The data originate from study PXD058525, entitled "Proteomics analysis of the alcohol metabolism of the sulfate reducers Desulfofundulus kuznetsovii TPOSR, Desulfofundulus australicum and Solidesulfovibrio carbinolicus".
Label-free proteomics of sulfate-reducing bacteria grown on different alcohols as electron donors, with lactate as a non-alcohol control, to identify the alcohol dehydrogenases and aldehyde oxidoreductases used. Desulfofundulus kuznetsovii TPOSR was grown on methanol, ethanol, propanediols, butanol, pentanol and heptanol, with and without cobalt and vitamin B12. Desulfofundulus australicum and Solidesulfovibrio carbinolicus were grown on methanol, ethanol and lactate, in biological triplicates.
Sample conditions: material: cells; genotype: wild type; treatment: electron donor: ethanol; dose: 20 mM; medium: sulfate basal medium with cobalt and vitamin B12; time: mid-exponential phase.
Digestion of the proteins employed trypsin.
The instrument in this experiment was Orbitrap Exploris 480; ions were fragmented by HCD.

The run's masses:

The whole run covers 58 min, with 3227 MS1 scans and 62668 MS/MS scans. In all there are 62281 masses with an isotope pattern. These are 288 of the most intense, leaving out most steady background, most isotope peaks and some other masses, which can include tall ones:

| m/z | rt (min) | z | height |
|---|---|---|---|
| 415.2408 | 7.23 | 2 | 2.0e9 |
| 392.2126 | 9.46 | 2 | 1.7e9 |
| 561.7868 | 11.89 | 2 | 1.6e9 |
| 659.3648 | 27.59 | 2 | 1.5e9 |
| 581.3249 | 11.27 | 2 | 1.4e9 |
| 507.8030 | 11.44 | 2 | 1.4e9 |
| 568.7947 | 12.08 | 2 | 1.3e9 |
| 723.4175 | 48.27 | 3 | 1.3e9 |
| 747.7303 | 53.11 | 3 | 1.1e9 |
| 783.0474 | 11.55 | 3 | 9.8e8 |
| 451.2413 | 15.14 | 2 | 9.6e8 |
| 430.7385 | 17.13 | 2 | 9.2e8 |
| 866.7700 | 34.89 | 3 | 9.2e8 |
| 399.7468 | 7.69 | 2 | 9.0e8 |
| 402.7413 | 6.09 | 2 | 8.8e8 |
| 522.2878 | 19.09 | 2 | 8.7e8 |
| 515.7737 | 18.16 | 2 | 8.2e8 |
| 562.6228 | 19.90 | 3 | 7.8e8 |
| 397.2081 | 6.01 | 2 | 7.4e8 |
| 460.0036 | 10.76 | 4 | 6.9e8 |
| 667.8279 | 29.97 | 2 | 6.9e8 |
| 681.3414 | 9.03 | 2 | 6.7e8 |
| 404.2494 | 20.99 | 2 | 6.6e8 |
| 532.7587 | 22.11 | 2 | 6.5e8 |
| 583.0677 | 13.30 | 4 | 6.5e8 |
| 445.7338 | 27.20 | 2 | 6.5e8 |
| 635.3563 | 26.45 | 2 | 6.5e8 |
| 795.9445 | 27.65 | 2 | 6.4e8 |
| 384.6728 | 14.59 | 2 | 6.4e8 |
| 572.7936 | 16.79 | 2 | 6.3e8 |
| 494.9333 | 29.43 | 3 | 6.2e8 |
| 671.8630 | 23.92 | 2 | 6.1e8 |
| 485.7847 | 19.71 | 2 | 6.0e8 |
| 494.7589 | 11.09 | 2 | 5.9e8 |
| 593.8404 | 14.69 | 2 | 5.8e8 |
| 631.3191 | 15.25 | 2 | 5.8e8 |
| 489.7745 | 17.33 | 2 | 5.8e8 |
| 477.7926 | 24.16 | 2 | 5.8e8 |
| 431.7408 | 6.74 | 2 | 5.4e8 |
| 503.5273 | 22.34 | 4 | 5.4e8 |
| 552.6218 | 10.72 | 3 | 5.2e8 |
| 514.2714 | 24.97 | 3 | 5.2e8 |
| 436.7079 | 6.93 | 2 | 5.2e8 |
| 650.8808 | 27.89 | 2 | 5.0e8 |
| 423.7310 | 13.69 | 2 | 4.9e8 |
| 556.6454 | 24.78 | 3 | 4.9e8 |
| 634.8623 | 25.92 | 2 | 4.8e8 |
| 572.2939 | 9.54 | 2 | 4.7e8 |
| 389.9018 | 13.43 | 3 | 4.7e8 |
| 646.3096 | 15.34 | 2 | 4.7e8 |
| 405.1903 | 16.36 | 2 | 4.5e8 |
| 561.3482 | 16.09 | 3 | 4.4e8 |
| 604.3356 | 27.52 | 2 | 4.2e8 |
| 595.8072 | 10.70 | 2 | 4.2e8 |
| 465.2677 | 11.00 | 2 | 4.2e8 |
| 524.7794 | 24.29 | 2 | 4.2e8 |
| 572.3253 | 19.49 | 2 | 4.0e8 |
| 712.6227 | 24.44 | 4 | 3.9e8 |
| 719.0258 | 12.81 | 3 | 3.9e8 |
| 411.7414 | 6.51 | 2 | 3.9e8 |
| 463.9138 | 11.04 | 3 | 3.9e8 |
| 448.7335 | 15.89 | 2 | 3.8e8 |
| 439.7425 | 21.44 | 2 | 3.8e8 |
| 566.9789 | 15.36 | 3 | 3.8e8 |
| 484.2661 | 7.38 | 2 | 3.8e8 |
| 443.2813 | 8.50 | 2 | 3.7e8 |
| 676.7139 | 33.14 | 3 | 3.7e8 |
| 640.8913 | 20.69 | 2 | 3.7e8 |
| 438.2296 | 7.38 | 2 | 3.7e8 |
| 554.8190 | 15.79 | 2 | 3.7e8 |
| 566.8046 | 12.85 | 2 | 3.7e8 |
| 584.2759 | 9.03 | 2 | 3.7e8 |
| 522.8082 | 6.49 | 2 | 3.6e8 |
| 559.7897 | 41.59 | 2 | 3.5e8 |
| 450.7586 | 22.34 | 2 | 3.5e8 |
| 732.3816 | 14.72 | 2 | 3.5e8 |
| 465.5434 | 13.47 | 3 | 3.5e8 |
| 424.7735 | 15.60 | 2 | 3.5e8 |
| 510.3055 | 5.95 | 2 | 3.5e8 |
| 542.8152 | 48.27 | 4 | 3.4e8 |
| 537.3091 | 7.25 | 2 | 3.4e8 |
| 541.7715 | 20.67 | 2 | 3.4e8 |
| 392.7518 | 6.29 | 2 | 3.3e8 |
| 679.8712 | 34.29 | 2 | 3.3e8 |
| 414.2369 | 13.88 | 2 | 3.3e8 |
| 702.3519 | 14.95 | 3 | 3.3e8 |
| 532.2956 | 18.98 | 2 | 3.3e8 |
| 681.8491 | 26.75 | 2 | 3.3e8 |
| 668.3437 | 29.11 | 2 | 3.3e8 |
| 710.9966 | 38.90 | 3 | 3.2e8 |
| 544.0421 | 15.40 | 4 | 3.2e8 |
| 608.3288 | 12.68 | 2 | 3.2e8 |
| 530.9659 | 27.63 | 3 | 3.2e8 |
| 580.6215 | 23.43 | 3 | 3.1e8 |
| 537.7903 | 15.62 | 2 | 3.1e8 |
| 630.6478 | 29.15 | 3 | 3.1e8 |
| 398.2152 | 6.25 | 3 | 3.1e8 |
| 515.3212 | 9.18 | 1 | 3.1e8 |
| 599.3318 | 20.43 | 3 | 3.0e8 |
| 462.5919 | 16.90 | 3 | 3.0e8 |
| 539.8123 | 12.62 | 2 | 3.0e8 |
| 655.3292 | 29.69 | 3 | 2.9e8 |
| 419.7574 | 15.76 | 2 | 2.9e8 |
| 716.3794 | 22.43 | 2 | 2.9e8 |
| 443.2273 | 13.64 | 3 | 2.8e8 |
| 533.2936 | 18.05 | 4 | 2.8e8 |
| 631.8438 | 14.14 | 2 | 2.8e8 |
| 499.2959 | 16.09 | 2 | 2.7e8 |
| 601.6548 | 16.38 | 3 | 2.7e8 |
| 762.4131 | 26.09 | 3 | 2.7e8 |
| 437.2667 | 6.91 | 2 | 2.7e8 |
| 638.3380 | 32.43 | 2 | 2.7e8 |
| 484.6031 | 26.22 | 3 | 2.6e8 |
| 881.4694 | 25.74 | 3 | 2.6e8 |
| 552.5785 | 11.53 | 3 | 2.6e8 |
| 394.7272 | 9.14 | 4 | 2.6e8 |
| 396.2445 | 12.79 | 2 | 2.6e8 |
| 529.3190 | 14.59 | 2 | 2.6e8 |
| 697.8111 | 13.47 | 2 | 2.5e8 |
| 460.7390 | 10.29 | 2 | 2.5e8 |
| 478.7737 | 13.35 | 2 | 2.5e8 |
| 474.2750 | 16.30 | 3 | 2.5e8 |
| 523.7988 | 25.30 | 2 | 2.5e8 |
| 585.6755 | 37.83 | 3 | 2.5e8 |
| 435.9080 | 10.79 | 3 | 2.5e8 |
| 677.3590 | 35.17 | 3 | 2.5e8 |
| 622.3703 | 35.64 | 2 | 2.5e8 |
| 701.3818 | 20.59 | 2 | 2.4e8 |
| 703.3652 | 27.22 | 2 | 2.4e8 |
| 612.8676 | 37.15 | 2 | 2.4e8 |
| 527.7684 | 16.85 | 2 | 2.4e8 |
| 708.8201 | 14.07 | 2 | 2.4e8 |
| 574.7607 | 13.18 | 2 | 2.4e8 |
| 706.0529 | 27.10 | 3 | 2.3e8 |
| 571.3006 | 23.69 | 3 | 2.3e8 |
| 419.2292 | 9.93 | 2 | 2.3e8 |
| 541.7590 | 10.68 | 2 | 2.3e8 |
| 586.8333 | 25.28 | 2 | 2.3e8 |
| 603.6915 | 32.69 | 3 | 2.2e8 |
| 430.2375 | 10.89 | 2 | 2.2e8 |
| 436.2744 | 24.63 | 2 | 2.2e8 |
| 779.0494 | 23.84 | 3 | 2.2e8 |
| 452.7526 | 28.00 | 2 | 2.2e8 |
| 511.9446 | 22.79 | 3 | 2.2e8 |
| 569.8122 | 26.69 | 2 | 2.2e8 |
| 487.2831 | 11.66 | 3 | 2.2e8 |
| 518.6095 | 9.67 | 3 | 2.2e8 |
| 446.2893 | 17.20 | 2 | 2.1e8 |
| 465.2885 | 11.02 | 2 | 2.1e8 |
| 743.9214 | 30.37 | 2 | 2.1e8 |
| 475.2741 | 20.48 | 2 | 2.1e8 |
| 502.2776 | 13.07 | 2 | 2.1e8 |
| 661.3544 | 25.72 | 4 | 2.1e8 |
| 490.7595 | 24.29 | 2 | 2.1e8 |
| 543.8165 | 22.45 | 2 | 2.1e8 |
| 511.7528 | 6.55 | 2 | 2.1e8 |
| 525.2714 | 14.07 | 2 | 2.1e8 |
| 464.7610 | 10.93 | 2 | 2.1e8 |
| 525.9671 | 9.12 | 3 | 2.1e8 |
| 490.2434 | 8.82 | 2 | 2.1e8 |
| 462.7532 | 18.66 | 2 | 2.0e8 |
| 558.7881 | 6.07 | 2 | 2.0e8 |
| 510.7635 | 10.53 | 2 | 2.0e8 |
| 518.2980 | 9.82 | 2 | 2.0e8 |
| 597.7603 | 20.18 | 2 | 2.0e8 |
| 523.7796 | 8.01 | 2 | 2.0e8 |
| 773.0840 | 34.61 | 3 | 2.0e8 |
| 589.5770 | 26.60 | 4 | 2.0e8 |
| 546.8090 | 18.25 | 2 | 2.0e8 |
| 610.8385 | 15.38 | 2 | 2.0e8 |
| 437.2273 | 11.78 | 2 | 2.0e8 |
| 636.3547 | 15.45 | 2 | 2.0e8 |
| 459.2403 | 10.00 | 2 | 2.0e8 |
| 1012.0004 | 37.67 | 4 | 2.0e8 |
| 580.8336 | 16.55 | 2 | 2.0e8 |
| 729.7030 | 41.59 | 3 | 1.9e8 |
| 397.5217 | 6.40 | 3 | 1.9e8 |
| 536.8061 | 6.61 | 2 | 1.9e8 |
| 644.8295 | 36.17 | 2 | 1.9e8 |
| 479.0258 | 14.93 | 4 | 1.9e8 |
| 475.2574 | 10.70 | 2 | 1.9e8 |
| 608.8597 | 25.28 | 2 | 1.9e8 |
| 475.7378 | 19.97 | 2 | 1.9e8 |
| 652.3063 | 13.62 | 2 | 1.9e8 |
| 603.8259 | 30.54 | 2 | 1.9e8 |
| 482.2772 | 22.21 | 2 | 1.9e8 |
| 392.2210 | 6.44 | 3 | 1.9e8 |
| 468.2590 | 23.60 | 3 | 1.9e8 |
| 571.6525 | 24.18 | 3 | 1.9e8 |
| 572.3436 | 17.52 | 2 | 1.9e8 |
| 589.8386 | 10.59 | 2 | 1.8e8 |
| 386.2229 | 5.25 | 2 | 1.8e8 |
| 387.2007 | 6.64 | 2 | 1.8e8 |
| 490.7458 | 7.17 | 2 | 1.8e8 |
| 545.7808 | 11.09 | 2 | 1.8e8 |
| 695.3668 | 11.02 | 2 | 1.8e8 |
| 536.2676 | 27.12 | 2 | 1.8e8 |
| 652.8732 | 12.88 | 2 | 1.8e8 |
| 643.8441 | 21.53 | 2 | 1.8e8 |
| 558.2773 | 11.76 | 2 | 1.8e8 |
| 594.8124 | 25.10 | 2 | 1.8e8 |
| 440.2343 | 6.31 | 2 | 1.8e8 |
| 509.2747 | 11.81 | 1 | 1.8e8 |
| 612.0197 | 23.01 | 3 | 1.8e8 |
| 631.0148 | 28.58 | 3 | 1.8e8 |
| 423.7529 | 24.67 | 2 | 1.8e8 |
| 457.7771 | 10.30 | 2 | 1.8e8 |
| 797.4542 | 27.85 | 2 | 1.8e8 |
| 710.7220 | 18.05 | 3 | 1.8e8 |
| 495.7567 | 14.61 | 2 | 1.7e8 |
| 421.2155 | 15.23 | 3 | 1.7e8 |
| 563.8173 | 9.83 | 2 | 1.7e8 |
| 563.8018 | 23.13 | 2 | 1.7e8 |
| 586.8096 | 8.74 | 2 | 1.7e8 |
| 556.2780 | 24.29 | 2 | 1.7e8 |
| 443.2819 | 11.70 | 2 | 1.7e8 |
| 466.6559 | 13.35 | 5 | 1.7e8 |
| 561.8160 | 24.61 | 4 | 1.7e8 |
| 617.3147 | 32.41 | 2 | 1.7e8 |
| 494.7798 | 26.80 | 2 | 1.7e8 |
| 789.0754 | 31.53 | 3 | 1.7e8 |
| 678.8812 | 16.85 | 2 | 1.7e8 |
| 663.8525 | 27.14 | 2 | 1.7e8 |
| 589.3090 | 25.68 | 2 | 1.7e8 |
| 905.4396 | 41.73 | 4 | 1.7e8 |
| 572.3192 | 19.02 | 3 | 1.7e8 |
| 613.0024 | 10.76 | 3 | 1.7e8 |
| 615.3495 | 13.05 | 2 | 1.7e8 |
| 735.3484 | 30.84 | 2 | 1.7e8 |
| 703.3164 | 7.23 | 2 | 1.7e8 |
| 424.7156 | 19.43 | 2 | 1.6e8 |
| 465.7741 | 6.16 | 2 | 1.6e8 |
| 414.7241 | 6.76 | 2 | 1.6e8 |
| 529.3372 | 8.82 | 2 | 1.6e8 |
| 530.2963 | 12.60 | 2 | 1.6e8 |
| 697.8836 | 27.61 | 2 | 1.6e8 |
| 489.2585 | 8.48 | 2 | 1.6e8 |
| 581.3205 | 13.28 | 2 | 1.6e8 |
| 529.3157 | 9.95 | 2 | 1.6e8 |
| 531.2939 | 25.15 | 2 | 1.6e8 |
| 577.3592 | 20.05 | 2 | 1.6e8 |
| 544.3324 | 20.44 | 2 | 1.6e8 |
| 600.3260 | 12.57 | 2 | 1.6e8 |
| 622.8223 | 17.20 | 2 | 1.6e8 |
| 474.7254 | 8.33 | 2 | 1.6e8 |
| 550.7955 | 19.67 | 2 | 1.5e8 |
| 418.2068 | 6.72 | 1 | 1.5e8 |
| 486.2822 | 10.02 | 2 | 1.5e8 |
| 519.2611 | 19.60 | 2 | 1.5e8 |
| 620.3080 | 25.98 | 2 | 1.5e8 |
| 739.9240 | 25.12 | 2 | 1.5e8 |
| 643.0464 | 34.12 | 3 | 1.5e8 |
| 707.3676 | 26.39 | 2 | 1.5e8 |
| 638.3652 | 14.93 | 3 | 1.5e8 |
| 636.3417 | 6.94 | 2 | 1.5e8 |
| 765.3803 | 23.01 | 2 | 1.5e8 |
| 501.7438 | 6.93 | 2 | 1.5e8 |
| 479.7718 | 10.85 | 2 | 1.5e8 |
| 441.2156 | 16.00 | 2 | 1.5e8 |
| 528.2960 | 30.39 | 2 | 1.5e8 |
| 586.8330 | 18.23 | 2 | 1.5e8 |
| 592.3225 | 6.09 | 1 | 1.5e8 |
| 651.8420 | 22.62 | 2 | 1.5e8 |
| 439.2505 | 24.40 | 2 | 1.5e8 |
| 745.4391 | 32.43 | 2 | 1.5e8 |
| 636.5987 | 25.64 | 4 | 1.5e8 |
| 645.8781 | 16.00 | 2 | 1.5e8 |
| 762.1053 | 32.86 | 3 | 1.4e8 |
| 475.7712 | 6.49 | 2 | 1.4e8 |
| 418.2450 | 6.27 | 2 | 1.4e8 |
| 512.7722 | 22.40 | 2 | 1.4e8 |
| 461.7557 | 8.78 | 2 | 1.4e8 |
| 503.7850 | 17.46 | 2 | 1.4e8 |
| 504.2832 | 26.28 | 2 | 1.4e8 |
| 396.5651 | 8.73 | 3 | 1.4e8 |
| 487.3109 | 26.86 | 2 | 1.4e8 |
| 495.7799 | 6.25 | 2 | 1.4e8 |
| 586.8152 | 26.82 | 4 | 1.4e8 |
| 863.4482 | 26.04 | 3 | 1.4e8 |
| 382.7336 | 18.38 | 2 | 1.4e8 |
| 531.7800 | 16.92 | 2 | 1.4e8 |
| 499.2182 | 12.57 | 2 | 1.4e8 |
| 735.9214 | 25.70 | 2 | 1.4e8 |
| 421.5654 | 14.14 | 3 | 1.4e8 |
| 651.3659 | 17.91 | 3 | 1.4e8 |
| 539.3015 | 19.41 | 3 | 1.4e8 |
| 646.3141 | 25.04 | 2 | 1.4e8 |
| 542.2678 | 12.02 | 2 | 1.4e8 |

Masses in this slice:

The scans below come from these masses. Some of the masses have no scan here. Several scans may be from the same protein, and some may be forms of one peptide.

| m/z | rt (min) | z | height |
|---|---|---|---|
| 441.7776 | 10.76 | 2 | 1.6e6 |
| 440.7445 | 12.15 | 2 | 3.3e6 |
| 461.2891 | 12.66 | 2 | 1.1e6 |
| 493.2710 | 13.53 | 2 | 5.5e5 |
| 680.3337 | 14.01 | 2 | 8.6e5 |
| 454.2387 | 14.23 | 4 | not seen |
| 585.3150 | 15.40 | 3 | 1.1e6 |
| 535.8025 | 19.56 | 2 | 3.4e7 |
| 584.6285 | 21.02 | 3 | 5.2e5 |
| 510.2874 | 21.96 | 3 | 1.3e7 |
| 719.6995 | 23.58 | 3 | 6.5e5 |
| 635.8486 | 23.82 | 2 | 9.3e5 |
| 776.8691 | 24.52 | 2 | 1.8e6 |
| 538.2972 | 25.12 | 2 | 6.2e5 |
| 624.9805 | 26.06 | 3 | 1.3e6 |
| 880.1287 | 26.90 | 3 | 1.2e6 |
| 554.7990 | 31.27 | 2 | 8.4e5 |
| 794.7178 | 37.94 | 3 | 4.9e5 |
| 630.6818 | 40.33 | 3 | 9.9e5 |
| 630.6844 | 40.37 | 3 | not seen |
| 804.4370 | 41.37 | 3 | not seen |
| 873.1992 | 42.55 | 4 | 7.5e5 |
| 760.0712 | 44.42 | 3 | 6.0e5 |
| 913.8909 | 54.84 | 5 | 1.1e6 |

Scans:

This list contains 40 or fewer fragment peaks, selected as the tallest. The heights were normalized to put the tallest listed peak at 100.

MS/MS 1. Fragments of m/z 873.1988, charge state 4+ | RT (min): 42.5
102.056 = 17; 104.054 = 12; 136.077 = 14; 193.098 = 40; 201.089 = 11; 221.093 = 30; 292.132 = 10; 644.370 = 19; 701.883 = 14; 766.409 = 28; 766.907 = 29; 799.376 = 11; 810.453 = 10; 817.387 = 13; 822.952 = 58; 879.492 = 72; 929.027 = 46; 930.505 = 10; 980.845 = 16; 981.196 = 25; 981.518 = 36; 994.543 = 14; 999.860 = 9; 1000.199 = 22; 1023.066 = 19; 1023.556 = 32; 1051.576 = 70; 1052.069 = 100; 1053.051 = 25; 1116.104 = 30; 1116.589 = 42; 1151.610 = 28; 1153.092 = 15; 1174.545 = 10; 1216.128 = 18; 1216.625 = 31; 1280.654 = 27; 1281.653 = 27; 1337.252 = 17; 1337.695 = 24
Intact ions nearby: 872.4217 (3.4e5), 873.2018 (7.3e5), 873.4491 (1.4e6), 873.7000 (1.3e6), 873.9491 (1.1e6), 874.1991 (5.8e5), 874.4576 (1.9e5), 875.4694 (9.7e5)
Interpretation: GYAGGSGPGLLEEAEGGMVLIEDAHRLPPELAQR
Estimated probability: 99%
Other contenders: none found
Assignments:
y7 810.453
y11²⁺ 644.370
y12²⁺ 701.883
y13²⁺ 766.409
y14²⁺ 822.952
y15²⁺ 879.492
y16²⁺ 929.027
y17²⁺ 994.543
y18²⁺ 1023.066
y19²⁺ 1051.576
y20²⁺ 1116.104
y21²⁺ 1151.610
y22²⁺ 1216.128
y23²⁺ 1280.654
y27³⁺ 980.845
y28³⁺ 999.860
b2 221.093
b3 292.132
b10 817.387
b10-H2O 799.376
a2 193.098
internal EA 201.089
imm E 102.056
imm M 104.054
imm Y 136.077
y13²⁺ M+1 766.907
y28³⁺ M+1 1000.199
y19²⁺ M+1 1052.069
y22²⁺ M+1 1216.625

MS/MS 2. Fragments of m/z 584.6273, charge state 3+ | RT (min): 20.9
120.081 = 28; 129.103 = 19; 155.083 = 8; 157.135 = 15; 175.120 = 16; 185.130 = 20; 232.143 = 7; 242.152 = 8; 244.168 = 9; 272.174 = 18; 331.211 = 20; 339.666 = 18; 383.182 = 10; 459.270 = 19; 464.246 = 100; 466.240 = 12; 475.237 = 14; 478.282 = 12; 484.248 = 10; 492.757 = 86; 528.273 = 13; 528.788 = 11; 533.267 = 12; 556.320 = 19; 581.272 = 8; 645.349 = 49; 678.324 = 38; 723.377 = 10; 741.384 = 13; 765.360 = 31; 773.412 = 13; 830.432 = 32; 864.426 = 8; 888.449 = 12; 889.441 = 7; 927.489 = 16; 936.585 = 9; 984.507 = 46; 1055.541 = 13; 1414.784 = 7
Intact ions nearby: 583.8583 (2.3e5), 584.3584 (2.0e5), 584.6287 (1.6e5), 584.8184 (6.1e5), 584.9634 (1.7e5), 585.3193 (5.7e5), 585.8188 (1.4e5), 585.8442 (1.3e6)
Interpretation: AKTPDEVFVSPDYQR
Estimated probability: 99%
Other contenders: none found
Assignments:
y1 175.120
y3 466.240
y4 581.272
y5 678.324
y5²⁺ 339.666
y6 765.360
y6²⁺ 383.182
y7 864.426
b7 741.384
b8 888.449
b7-H2O 723.377
imm F 120.081
Further peaks fit a co-eluting peptide: LAGPGQWQGVR, charge 2, m/z 584.82; its peaks: b2 185.130, b3 242.152, y3 331.211, y4 459.270, y5 645.349, y6 773.412, y7 830.432, y8 927.489, y9 984.507, y10 1055.541

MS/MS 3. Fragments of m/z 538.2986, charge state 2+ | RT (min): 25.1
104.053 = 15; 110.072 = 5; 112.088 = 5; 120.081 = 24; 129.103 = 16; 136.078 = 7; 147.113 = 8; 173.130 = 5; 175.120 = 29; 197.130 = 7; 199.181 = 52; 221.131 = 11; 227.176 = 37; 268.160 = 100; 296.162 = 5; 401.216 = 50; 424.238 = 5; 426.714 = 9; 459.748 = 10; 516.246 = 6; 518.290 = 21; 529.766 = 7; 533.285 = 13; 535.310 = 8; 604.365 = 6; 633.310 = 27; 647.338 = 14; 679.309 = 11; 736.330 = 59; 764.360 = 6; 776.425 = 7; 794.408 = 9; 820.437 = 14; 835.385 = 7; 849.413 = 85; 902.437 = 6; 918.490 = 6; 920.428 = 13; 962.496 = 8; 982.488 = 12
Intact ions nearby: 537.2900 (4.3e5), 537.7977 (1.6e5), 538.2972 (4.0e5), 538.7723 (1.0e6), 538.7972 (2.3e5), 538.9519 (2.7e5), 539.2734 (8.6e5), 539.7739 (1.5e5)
Interpretation: ILLGYDPER
Estimated probability: 99%
Other contenders: none found
Assignments:
y1 175.120
y3 401.216
y4 516.246
y5 679.309
y6 736.330
y7 849.413
y8 962.496
b2 227.176
a2 199.181
imm R-NH3 112.088
imm Y 136.078
Further peaks fit a co-eluting peptide: RFQTVSTFEEITR, charge 3, m/z 538.62; its peaks: b4 533.285, y5 647.338, y6 794.408, b7 820.437, y8 982.488

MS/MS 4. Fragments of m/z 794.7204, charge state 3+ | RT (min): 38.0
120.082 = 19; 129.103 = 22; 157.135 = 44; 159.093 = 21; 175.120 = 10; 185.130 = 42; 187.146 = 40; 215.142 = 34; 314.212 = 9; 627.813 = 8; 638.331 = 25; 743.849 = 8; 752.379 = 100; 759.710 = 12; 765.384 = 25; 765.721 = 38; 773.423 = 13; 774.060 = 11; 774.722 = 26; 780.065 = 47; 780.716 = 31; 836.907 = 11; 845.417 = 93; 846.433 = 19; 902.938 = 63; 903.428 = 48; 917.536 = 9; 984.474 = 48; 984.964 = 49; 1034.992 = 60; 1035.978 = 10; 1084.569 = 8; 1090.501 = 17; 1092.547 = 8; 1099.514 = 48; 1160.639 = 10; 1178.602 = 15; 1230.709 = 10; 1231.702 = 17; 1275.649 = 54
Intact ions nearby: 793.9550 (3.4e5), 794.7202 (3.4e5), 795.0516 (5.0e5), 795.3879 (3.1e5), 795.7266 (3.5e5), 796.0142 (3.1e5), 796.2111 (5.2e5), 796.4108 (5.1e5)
Interpretation: ALETYDWPGNIREMELMASR
Estimated probability: 90%
Other contenders: none found
Assignments:
y1 175.120
y13²⁺ 752.379
y14²⁺ 845.417
y15²⁺ 902.938
y16²⁺ 984.474
y17²⁺ 1034.992
y18²⁺ 1099.514
b2 185.130
b15²⁺ 903.428
y14-NH3²⁺ 836.907
y18-H2O²⁺ 1090.501
a2 157.135
imm W 159.093

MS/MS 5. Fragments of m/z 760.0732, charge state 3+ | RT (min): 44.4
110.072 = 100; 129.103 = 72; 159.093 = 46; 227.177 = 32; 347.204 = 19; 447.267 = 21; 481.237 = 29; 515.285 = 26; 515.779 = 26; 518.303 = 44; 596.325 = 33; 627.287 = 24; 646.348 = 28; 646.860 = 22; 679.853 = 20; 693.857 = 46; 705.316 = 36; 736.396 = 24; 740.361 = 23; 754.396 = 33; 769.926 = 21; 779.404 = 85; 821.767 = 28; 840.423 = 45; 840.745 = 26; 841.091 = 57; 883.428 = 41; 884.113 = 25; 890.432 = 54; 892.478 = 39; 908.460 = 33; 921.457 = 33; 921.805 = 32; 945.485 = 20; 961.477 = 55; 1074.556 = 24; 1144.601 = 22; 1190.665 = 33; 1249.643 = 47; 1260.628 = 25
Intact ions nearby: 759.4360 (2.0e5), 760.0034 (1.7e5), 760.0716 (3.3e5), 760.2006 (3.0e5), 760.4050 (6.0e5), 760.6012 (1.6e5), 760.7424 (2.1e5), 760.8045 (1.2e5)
Interpretation: ERPEDIPALLDHLFSVEAAR
Estimated probability: 90%
Other contenders: none found
Assignments:
y7 779.404
y8 892.478
y9²⁺ 515.285
y14²⁺ 769.926
b6 740.361
b8 908.460
b11 1249.643
b12²⁺ 693.857
b8-H2O 890.432
prec-NH3³⁺ 754.396
imm H 110.072

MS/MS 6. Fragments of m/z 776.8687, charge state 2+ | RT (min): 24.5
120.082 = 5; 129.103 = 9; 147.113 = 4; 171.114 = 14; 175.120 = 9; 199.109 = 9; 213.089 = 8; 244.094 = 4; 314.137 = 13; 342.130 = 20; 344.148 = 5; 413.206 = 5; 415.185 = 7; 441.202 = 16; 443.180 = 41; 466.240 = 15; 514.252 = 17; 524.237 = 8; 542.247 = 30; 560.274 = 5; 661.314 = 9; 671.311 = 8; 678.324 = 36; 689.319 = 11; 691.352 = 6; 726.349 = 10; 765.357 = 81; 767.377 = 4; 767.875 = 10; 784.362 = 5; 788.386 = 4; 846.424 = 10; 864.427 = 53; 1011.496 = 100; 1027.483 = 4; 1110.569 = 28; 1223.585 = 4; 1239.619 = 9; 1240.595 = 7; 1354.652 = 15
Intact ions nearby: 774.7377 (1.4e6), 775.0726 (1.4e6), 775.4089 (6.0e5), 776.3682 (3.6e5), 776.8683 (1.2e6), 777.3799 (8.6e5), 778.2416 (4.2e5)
Relative to scan 2, this peptide measures about 199.14 Da lighter. Recurring here: that scan's y1, y3, y5, y6 and y7. Shifted by that mass: that scan's b7 to 542.247 (b5 here), b8 to 689.319 (b6 here).
Interpretation: TPDEVFVSPDYQR
Estimated probability: 90%
Other contenders: none found
Assignments:
y1 175.120
y3 466.240
y5 678.324
y6 765.357
y7 864.427
y8 1011.496
y9 1110.569
y10 1239.619
y12²⁺ 726.349
b2 199.109
b3 314.137
b4 443.180
b5 542.247
b6 689.319
b7 788.386
y7-H2O 846.424
b5-H2O 524.237
b6-H2O 671.311
a2 171.114
a4 415.185
a5 514.252
prec-H2O²⁺ 767.875
internal PD 213.089
internal PDE 342.130
internal DEV 344.148
internal PDEV 441.202
imm F 120.082

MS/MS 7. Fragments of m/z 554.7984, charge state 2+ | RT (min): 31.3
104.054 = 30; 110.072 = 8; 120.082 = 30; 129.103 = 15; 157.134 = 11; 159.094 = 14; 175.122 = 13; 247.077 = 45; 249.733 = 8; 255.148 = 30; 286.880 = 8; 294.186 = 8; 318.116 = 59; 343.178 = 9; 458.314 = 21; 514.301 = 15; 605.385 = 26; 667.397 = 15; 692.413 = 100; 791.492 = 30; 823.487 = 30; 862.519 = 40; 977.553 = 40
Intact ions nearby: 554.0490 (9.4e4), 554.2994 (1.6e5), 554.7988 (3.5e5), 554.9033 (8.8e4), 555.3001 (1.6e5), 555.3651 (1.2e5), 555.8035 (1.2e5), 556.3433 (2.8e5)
Interpretation: MDAVSFAVLR
Estimated probability: 99%
Other contenders: none found
Assignments:
y1 175.122
y4 458.314
y5 605.385
y6 692.413
y7 791.492
y8 862.519
y9 977.553
b2 247.077
b3 318.116
imm M 104.054
imm F 120.082

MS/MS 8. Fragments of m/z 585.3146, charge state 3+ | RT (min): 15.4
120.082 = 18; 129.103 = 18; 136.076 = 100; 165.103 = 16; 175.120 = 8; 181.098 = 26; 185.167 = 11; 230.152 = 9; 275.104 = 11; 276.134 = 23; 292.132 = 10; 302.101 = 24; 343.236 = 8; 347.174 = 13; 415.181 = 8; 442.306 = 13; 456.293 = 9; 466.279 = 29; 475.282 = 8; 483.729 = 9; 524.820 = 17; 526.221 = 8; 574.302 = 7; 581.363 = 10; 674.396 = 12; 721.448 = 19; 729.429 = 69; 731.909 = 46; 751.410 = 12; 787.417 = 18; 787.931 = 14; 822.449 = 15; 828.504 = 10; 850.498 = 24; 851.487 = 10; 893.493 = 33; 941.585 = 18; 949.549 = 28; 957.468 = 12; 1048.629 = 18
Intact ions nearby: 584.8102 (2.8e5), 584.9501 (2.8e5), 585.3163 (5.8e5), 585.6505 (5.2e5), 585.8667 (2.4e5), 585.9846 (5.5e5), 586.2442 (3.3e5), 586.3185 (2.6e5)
Interpretation: YQDGEIVVEHPALRK
Estimated probability: 99%
Other contenders: none found
Assignments:
y6 721.448
y7 850.498
y8 949.549
y8²⁺ 475.282
y9 1048.629
y9²⁺ 524.820
y10²⁺ 581.363
y12²⁺ 674.396
y13²⁺ 731.909
b2 292.132
y1-H2O 129.103
y8-H2O²⁺ 466.279
y14-NH3²⁺ 787.417
b2-NH3 275.104
internal DGE 302.101
internal DGEI 415.181
imm Y 136.076
Further peaks fit a co-eluting peptide: FQAAGVEPPPR, charge 2, m/z 584.81; its peaks: y1 175.120, b2 276.134, b3 347.174, b6 574.302, y7 751.410, y8 822.449, y9 893.493

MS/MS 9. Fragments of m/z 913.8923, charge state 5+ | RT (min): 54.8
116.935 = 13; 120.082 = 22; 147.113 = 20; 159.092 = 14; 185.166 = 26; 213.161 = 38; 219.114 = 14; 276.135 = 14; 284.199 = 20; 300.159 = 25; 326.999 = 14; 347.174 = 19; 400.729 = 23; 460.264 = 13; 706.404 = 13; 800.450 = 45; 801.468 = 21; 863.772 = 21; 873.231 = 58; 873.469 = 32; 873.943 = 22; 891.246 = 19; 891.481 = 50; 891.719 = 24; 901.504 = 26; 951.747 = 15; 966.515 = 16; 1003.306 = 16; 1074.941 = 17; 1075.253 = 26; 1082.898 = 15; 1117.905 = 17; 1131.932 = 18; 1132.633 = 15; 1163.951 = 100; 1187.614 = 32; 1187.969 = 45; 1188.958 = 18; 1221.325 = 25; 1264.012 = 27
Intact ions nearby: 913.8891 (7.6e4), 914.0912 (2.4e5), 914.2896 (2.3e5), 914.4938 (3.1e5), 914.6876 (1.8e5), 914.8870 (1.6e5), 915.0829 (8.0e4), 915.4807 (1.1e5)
Interpretation: not identified

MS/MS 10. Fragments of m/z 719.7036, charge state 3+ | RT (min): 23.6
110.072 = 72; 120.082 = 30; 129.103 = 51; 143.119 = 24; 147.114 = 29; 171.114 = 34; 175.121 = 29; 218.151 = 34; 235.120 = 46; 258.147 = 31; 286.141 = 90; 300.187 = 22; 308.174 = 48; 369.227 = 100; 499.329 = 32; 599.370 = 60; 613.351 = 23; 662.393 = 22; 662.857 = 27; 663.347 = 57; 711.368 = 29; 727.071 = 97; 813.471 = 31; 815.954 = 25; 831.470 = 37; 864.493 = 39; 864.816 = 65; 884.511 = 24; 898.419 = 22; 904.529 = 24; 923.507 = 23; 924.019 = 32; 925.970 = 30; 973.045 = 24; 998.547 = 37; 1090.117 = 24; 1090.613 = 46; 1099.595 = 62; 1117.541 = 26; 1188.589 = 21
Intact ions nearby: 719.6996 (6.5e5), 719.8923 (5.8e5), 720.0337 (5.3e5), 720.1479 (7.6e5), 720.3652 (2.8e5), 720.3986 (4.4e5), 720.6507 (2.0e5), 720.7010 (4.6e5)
Interpretation: AVHPFTVFAAGEESDPAKAGR
Estimated probability: 60%
Other contenders: other, probability 40%
Assignments:
y1 175.121
y6 599.370
y6²⁺ 300.187
b2 171.114
b3 308.174
a2 143.119
imm H 110.072
imm F 120.082
Further peaks fit a co-eluting peptide: NPQTNASIMLPPR, charge 2, m/z 719.88; its peaks: y3 369.227, y5 613.351, y7 813.471, y8 884.511, y9 998.547, y10 1099.595

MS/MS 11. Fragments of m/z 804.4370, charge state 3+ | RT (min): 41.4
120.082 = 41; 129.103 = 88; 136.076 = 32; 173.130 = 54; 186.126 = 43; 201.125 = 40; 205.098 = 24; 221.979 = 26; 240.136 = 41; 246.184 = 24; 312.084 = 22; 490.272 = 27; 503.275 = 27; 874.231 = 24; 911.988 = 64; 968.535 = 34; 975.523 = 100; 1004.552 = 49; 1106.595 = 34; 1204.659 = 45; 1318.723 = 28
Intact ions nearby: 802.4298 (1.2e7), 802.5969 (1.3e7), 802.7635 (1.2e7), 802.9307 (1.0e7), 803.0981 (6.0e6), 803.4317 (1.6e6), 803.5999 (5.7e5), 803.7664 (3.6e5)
Interpretation: VTGFALGAVDYITKPFDIQEVK
Estimated probability: 90%
Other contenders: none found
Assignments:
y2 246.184
y4 503.275
y8 975.523
y10 1204.659
y16²⁺ 911.988
y17²⁺ 968.535
b2 201.125
y1-H2O 129.103
b3-H2O 240.136
a2 173.130
internal GF 205.098
imm F 120.082
imm Y 136.076

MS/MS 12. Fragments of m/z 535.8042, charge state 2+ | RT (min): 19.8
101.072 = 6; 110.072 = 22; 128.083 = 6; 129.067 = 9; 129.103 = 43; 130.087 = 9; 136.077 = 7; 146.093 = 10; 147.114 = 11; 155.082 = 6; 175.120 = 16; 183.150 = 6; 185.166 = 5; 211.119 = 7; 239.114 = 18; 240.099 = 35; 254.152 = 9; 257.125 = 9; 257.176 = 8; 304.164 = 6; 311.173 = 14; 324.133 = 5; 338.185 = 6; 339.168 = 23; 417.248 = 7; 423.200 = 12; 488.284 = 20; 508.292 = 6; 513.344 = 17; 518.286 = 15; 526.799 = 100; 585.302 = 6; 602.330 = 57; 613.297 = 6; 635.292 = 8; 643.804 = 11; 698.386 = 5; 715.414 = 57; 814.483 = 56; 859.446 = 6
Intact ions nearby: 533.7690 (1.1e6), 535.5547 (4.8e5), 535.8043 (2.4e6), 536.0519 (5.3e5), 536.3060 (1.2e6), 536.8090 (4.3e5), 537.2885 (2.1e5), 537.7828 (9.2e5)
Interpretation: QQVLNALER
Estimated probability: 99%
Other contenders: none found
Assignments:
y1 175.120
y2 304.164
y3 417.248
y4 488.284
y5 602.330
y6 715.414
y7 814.483
b2 257.125
y5-NH3 585.302
y6-NH3 698.386
b2-H2O 239.114
b2-NH3 240.099
b3-H2O 338.185
b3-NH3 339.168
a1 101.072
prec-H2O²⁺ 526.799

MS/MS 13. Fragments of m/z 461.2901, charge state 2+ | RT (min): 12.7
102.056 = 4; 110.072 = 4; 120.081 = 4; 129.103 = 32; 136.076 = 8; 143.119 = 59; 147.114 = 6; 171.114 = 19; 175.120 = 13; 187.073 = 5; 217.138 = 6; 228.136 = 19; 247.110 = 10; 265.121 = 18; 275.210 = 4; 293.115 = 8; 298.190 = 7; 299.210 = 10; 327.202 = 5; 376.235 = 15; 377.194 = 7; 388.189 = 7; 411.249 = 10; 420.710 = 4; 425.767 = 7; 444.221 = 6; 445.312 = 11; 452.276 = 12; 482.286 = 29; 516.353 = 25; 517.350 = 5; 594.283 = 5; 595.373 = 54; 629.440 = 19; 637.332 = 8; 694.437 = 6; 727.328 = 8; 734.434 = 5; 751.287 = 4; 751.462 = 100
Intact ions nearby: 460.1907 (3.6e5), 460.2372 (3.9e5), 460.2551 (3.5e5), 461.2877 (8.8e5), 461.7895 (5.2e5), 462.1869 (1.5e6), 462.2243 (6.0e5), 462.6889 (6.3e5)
Interpretation: AVGVLAHVR
Estimated probability: 99%
Other contenders: none found
Assignments:
y1 175.120
y3 411.249
y4 482.286
y5 595.373
y5²⁺ 298.190
y6 694.437
y7 751.462
y7²⁺ 376.235
y8²⁺ 425.767
b2 171.114
b3 228.136
b4 327.202
y7-NH3 734.434
a2 143.119
a4 299.210
imm H 110.072

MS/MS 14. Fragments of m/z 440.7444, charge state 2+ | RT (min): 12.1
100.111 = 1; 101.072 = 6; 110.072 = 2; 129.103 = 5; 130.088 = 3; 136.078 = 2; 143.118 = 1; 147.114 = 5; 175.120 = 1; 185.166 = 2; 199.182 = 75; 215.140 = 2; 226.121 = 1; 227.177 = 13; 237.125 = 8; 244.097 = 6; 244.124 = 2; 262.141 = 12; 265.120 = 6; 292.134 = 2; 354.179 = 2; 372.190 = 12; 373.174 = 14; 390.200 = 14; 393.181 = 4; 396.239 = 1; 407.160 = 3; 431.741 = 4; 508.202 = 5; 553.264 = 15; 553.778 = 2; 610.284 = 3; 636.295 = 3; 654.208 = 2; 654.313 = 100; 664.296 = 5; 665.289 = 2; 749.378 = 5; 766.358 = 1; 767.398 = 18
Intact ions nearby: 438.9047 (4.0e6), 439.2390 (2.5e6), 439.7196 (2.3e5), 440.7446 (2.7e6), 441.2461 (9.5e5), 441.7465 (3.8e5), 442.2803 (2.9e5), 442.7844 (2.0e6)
Interpretation: LLTYQDK
Estimated probability: 80%
Other contenders: LITYQDK, probability 20%
Assignments, taking the likeliest candidate:
y1 147.114
y2 262.141
y3 390.200
y4 553.264
y5 654.313
y6 767.398
b2 227.177
y1-H2O 129.103
y1-NH3 130.088
y3-H2O 372.190
y3-NH3 373.174
a2 199.182
prec-H2O²⁺ 431.741
internal LT 215.140
internal TY-CO 237.125
internal TY 265.120
internal TYQ 393.181
internal YQD 407.160
imm Q 101.072
imm Y 136.078

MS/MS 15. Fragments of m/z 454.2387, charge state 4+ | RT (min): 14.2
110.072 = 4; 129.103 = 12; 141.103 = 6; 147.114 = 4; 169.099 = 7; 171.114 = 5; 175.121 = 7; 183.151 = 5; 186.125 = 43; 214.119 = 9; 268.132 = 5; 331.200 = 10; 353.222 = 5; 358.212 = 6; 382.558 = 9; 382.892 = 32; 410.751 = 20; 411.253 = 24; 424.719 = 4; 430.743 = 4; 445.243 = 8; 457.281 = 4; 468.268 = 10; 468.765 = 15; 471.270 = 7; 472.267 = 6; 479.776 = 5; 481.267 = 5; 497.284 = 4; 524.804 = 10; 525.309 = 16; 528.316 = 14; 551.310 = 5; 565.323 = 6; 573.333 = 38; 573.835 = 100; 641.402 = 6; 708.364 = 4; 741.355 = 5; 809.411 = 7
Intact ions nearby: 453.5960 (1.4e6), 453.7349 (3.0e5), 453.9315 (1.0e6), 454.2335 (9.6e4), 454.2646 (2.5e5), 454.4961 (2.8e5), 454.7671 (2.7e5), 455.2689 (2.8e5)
Interpretation: unidentified

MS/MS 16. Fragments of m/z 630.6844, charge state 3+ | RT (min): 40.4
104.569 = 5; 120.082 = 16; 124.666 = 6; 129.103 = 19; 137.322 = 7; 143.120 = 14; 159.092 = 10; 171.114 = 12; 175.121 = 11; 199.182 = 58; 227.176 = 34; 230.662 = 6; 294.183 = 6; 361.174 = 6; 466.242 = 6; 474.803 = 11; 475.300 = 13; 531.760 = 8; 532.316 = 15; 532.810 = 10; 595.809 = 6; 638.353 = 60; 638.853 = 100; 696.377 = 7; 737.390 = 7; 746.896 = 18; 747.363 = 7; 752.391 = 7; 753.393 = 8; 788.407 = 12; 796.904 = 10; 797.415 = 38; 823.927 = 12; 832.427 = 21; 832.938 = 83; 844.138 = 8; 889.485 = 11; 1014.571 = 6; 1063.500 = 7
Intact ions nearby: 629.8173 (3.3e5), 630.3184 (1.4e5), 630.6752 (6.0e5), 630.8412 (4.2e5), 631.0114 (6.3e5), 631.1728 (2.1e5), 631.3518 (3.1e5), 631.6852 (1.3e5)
Interpretation: LLATTDPDDLFLMLRR
Estimated probability: 90%
Other contenders: none found
Assignments:
y1 175.121
y7²⁺ 474.803
y8²⁺ 532.316
y10²⁺ 638.353
y13²⁺ 796.904
y14²⁺ 832.427
b2 227.176
y12-H2O²⁺ 737.390
y13-NH3²⁺ 788.407
y14-NH3²⁺ 823.927
a2 199.182
imm F 120.082

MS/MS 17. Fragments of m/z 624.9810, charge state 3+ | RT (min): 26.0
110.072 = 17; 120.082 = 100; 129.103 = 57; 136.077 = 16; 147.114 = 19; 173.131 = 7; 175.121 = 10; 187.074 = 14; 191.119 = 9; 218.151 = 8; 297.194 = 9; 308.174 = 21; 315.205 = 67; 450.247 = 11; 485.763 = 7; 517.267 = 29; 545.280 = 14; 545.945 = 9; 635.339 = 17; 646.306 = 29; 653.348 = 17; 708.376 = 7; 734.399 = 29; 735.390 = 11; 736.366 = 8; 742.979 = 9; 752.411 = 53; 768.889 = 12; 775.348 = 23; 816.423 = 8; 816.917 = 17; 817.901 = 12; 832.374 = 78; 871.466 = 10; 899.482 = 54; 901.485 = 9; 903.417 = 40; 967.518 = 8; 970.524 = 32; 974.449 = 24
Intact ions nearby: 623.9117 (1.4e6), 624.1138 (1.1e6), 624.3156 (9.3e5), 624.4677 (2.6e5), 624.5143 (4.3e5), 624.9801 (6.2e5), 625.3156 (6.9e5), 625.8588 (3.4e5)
Interpretation: AVHPFTVFAAGEESDPAK
Estimated probability: 99%
Other contenders: none found
Assignments:
y1 147.114
y2 218.151
y3 315.205
y5 517.267
y6 646.306
y7 775.348
y8 832.374
y9 903.417
y10 974.449
b3 308.174
b6 653.348
b7 752.411
b8 899.482
b8²⁺ 450.247
b9 970.524
b9²⁺ 485.763
y1-H2O 129.103
y3-H2O 297.194
b6-H2O 635.339
b7-H2O 734.399
internal GE 187.074
imm H 110.072
imm F 120.082

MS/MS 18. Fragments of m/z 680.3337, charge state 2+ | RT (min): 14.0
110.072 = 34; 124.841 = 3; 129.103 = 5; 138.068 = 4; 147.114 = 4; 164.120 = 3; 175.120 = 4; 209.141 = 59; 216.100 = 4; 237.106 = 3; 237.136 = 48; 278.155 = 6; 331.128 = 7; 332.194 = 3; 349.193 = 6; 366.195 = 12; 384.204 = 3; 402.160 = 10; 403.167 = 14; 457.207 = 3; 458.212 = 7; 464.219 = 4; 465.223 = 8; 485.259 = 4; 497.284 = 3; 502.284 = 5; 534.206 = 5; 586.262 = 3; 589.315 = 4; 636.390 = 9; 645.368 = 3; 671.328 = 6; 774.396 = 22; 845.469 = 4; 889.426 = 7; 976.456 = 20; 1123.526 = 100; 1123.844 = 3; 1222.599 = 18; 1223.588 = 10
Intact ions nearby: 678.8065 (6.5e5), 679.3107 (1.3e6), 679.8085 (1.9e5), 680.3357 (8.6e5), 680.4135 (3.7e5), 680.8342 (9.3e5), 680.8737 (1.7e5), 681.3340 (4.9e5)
Interpretation: HVFSDGQSPVMR
Estimated probability: 99%
Other contenders: none found
Assignments:
y1 175.120
y4 502.284
y5 589.315
y7 774.396
y8 889.426
y9 976.456
y10 1123.526
y11 1222.599
b2 237.136
b3 384.204
b5 586.262
y4-NH3 485.259
b3-H2O 366.195
a2 209.141
prec-H2O²⁺ 671.328
internal QS 216.100
imm H 110.072

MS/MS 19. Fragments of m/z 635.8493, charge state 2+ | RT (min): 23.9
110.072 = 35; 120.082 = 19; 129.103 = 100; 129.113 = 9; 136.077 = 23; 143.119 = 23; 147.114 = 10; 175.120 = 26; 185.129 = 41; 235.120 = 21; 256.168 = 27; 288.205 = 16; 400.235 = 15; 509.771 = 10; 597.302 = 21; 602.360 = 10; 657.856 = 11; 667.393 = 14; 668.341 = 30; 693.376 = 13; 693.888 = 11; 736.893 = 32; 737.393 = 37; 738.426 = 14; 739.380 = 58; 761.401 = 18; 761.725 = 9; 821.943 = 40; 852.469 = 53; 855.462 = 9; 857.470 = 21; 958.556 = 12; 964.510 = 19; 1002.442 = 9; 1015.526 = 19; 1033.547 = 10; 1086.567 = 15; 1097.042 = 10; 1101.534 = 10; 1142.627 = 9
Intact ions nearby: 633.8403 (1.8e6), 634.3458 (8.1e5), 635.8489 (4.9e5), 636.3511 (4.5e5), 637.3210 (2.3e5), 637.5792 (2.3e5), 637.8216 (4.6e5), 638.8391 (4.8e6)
Interpretation: LAAYLAAGTYTR
Estimated probability: 99%
Other contenders: none found
Assignments:
y1 175.120
y5 597.302
y6 668.341
y7 739.380
y8 852.469
y9 1015.526
y10 1086.567
b2 185.129
b3 256.168
imm R 129.113
imm Y 136.077

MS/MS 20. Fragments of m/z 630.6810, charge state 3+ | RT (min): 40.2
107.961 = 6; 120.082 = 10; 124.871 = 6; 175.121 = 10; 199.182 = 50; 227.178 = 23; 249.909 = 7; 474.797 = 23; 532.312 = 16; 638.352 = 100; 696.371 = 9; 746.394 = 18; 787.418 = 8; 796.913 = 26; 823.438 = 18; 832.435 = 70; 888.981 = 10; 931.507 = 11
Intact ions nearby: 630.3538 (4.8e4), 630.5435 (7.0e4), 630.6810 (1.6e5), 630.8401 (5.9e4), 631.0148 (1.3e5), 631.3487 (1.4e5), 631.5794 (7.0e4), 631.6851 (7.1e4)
Same precursor as scan 16 and at about the same time. Shared peaks include scan 16's b2, y1, y7²⁺, y8²⁺, y10²⁺, y13²⁺ and y14²⁺.
Interpretation: LLATTDPDDLFLMLRR
Estimated probability: 99%
Other contenders: none found
Assignments:
y1 175.121
y7²⁺ 474.797
y8²⁺ 532.312
y10²⁺ 638.352
y12²⁺ 746.394
y13²⁺ 796.913
y14²⁺ 832.435
y15²⁺ 888.981
b2 227.178
y14-H2O²⁺ 823.438
a2 199.182
imm F 120.082

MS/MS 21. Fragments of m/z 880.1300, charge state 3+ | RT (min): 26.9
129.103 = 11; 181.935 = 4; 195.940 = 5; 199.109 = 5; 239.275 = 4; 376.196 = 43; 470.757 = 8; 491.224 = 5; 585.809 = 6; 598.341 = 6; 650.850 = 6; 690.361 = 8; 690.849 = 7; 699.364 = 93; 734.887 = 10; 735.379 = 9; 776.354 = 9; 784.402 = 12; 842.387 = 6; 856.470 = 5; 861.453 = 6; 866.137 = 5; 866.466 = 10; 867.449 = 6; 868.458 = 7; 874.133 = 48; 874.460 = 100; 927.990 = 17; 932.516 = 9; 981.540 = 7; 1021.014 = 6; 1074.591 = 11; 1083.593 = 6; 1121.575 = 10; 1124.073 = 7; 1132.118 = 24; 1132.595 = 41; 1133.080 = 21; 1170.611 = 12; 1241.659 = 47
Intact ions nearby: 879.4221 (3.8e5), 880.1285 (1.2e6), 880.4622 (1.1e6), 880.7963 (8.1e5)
Interpretation: QLRAEADRAALSDAPLALVGEDGSGR
Estimated probability: 90%
Other contenders: none found
Assignments:
y4 376.196
y5 491.224
y8 776.354
y12 1170.611
y12²⁺ 585.809
y13 1241.659
y19²⁺ 927.990
y21²⁺ 1021.014
b5 598.341
b7 784.402
b8²⁺ 470.757
b13²⁺ 699.364
b14²⁺ 734.887
b19²⁺ 981.540
b21²⁺ 1074.591
b13-H2O²⁺ 690.361
b13-NH3²⁺ 690.849
b17-H2O²⁺ 866.466
prec-H2O³⁺ 874.133
prec-NH3³⁺ 874.460

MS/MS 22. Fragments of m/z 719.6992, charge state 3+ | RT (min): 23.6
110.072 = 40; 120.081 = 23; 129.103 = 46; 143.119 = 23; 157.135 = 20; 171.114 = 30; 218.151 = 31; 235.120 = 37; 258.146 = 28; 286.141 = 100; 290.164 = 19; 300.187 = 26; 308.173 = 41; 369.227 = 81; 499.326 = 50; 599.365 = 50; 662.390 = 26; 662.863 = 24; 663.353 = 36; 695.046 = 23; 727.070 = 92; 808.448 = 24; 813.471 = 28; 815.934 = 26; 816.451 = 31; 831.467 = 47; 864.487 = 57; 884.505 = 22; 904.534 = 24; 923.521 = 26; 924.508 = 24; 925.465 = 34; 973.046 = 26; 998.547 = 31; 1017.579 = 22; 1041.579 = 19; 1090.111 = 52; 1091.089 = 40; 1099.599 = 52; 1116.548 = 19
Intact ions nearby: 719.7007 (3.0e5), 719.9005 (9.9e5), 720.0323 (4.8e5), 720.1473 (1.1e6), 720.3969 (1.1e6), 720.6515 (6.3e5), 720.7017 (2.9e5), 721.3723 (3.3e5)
Compared with scan 17, this peptide measures about 284.15 Da heavier. The peaks in common include that scan's b3. Shifted by that mass: scan 17's y3 to 599.365 (y6 here), y8 to 1116.548 (y11 here).
Interpretation: AVHPFTVFAAGEESDPAKAGR
Estimated probability: 60%
Other contenders: other, probability 40%
Assignments:
y6 599.365
y6²⁺ 300.187
y11 1116.548
y18²⁺ 925.465
b2 171.114
b3 308.173
b3-H2O 290.164
a2 143.119
internal PFTVFA 663.353
imm H 110.072
imm F 120.081
Further peaks fit a co-eluting peptide: NPQTNASIMLPPR, charge 2, m/z 719.88; its peaks: y3 369.227, y7 813.471, y8 884.505, y9 998.547, y10 1099.599

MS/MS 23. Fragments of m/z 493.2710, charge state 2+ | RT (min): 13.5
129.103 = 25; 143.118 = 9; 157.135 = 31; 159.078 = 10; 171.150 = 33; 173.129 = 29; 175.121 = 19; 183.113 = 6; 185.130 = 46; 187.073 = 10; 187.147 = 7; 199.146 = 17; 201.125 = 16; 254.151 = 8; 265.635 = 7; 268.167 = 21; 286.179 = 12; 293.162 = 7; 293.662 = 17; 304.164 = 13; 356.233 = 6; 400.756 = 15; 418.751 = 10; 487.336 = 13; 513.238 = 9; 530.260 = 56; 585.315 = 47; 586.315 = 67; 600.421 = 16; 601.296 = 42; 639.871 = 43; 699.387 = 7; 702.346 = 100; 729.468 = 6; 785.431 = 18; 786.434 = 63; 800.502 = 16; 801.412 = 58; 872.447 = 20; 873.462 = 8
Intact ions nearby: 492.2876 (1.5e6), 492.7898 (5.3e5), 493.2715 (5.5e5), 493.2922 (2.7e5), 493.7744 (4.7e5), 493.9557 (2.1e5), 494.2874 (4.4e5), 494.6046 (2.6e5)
Interpretation: LAVTAPEER
Estimated probability: 99%
Other contenders: none found
Assignments:
y1 175.121
y2 304.164
y4 530.260
y4²⁺ 265.635
y5 601.296
y6 702.346
y7 801.412
y8 872.447
b2 185.130
y4-NH3 513.238
a2 157.135
internal VT-CO 173.129
internal VT-H2O 183.113
internal VT 201.125

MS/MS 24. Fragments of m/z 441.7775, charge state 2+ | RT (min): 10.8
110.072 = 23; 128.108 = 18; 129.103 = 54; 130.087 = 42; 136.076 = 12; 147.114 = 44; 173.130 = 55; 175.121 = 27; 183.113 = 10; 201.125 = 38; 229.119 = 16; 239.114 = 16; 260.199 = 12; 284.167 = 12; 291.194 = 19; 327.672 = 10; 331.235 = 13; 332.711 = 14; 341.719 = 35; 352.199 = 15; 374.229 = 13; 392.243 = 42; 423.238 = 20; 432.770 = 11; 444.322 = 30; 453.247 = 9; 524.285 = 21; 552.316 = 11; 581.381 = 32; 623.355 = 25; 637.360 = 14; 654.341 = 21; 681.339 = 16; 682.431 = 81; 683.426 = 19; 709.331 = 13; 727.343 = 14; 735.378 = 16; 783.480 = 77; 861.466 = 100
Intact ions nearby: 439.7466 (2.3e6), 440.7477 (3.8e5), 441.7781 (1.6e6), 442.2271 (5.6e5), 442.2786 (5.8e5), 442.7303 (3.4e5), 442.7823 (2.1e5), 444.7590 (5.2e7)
Interpretation: VTTHLALK
Estimated probability: 99%
Other contenders: none found
Assignments:
y1 147.114
y2 260.199
y3 331.235
y4 444.322
y5 581.381
y5²⁺ 291.194
y6 682.431
y6²⁺ 341.719
y7 783.480
y7²⁺ 392.243
b2 201.125
b5 552.316
b6 623.355
y1-H2O 129.103
y1-NH3 130.087
y6-H2O²⁺ 332.711
b2-H2O 183.113
a2 173.130
prec-H2O²⁺ 432.770
internal TH 239.114
internal THL 352.199
internal THLA 423.238
internal TTHL 453.247
imm H 110.072

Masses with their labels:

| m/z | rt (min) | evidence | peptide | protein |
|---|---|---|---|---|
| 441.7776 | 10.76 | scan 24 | VTTHLALK | histidine kinase (A0A4P6HJF4) |
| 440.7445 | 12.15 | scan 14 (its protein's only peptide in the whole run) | LLTYQDK (I or L uncertain) | sulfate adenylyltransferase (A0A1M6L4S9) (rests on one peptide) |
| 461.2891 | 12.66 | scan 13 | AVGVLAHVR | casB |
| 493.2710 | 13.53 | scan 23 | LAVTAPEER | Sigma-54-dependent Fis family transcriptional regulator (A0A4P6HFK0) |
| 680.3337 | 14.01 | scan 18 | HVFSDGQSPVMR | Sigma-54-dependent Fis family transcriptional regulator (A0A4P6HFK0) |
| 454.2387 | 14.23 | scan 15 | unassigned | - |
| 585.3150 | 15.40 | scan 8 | YQDGEIVVEHPALRK | DUF342 domain-containing protein (A0A4P6HLU3) |
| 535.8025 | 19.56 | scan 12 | QQVLNALER | Sigma-54-dependent Fis family transcriptional regulator (A0A4P6HFK0) |
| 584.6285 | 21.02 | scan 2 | AKTPDEVFVSPDYQR | casB |
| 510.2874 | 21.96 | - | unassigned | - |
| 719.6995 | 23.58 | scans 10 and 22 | AVHPFTVFAAGEESDPAKAGR (uncertain) | Sigma-54-dependent Fis family transcriptional regulator (A0A4P6HFK0), if the peptide is right |
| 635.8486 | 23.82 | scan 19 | LAAYLAAGTYTR | Sigma-54-dependent Fis family transcriptional regulator (A0A4P6HFK0) |
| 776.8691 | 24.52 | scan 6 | TPDEVFVSPDYQR | casB |
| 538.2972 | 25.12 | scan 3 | ILLGYDPER | DUF342 domain-containing protein (A0A4P6HLU3) |
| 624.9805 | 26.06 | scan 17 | AVHPFTVFAAGEESDPAK | Sigma-54-dependent Fis family transcriptional regulator (A0A4P6HFK0) |
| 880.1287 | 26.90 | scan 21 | QLRAEADRAALSDAPLALVGEDGSGR | Sigma-54-dependent Fis family transcriptional regulator (A0A4P6HFK0) |
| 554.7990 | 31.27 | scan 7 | MDAVSFAVLR | Sigma-54-dependent Fis family transcriptional regulator (A0A4P6HFK0) |
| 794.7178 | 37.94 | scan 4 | ALETYDWPGNIREMELMASR | Sigma-54-dependent Fis family transcriptional regulator (A0A4P6HFK0) |
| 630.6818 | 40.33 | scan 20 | LLATTDPDDLFLMLRR | casB |
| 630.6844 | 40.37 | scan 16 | LLATTDPDDLFLMLRR | casB |
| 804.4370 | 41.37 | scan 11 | VTGFALGAVDYITKPFDIQEVK | histidine kinase (A0A4P6HJF4) |
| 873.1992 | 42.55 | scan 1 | GYAGGSGPGLLEEAEGGMVLIEDAHRLPPELAQR | Sigma-54-dependent Fis family transcriptional regulator (A0A4P6HFK0) |
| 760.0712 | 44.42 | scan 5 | ERPEDIPALLDHLFSVEAAR | Sigma-54-dependent Fis family transcriptional regulator (A0A4P6HFK0) |
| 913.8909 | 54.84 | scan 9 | unassigned | - |

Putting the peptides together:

- Scans 1, 4, 5, 7, 12, 17, 18, 19, 21 and 23: 10 peptides of Sigma-54-dependent Fis family transcriptional regulator (C3Y92_01215, A0A4P6HFK0, Solidesulfovibrio carbinolicus). These scans cover residues 1-10, 187-224, 238-255, 266-311, 354-373, 387-415 and 448-456 of its 492 residues. Scans 10 and 22 may belong here too.
- Scans 2, 6, 13, 16 and 20: 4 peptides of Type I-E CRISPR-associated protein Cse2/CasB (casB, A0A4V0YQM2, Solidesulfovibrio carbinolicus). These scans cover residues 101-115, 139-147 and 177-192 of its 233 residues.
- Scans 3 and 8: 2 peptides of DUF342 domain-containing protein (C3Y92_01780, A0A4P6HLU3, Solidesulfovibrio carbinolicus). These scans cover residues 268-276 and 379-393 of its 393 residues.
- Scans 11 and 24: 2 peptides of histidine kinase (C3Y92_06945, A0A4P6HJF4, Solidesulfovibrio carbinolicus). These scans cover residues 106-127 and 130-137 of its 382 residues.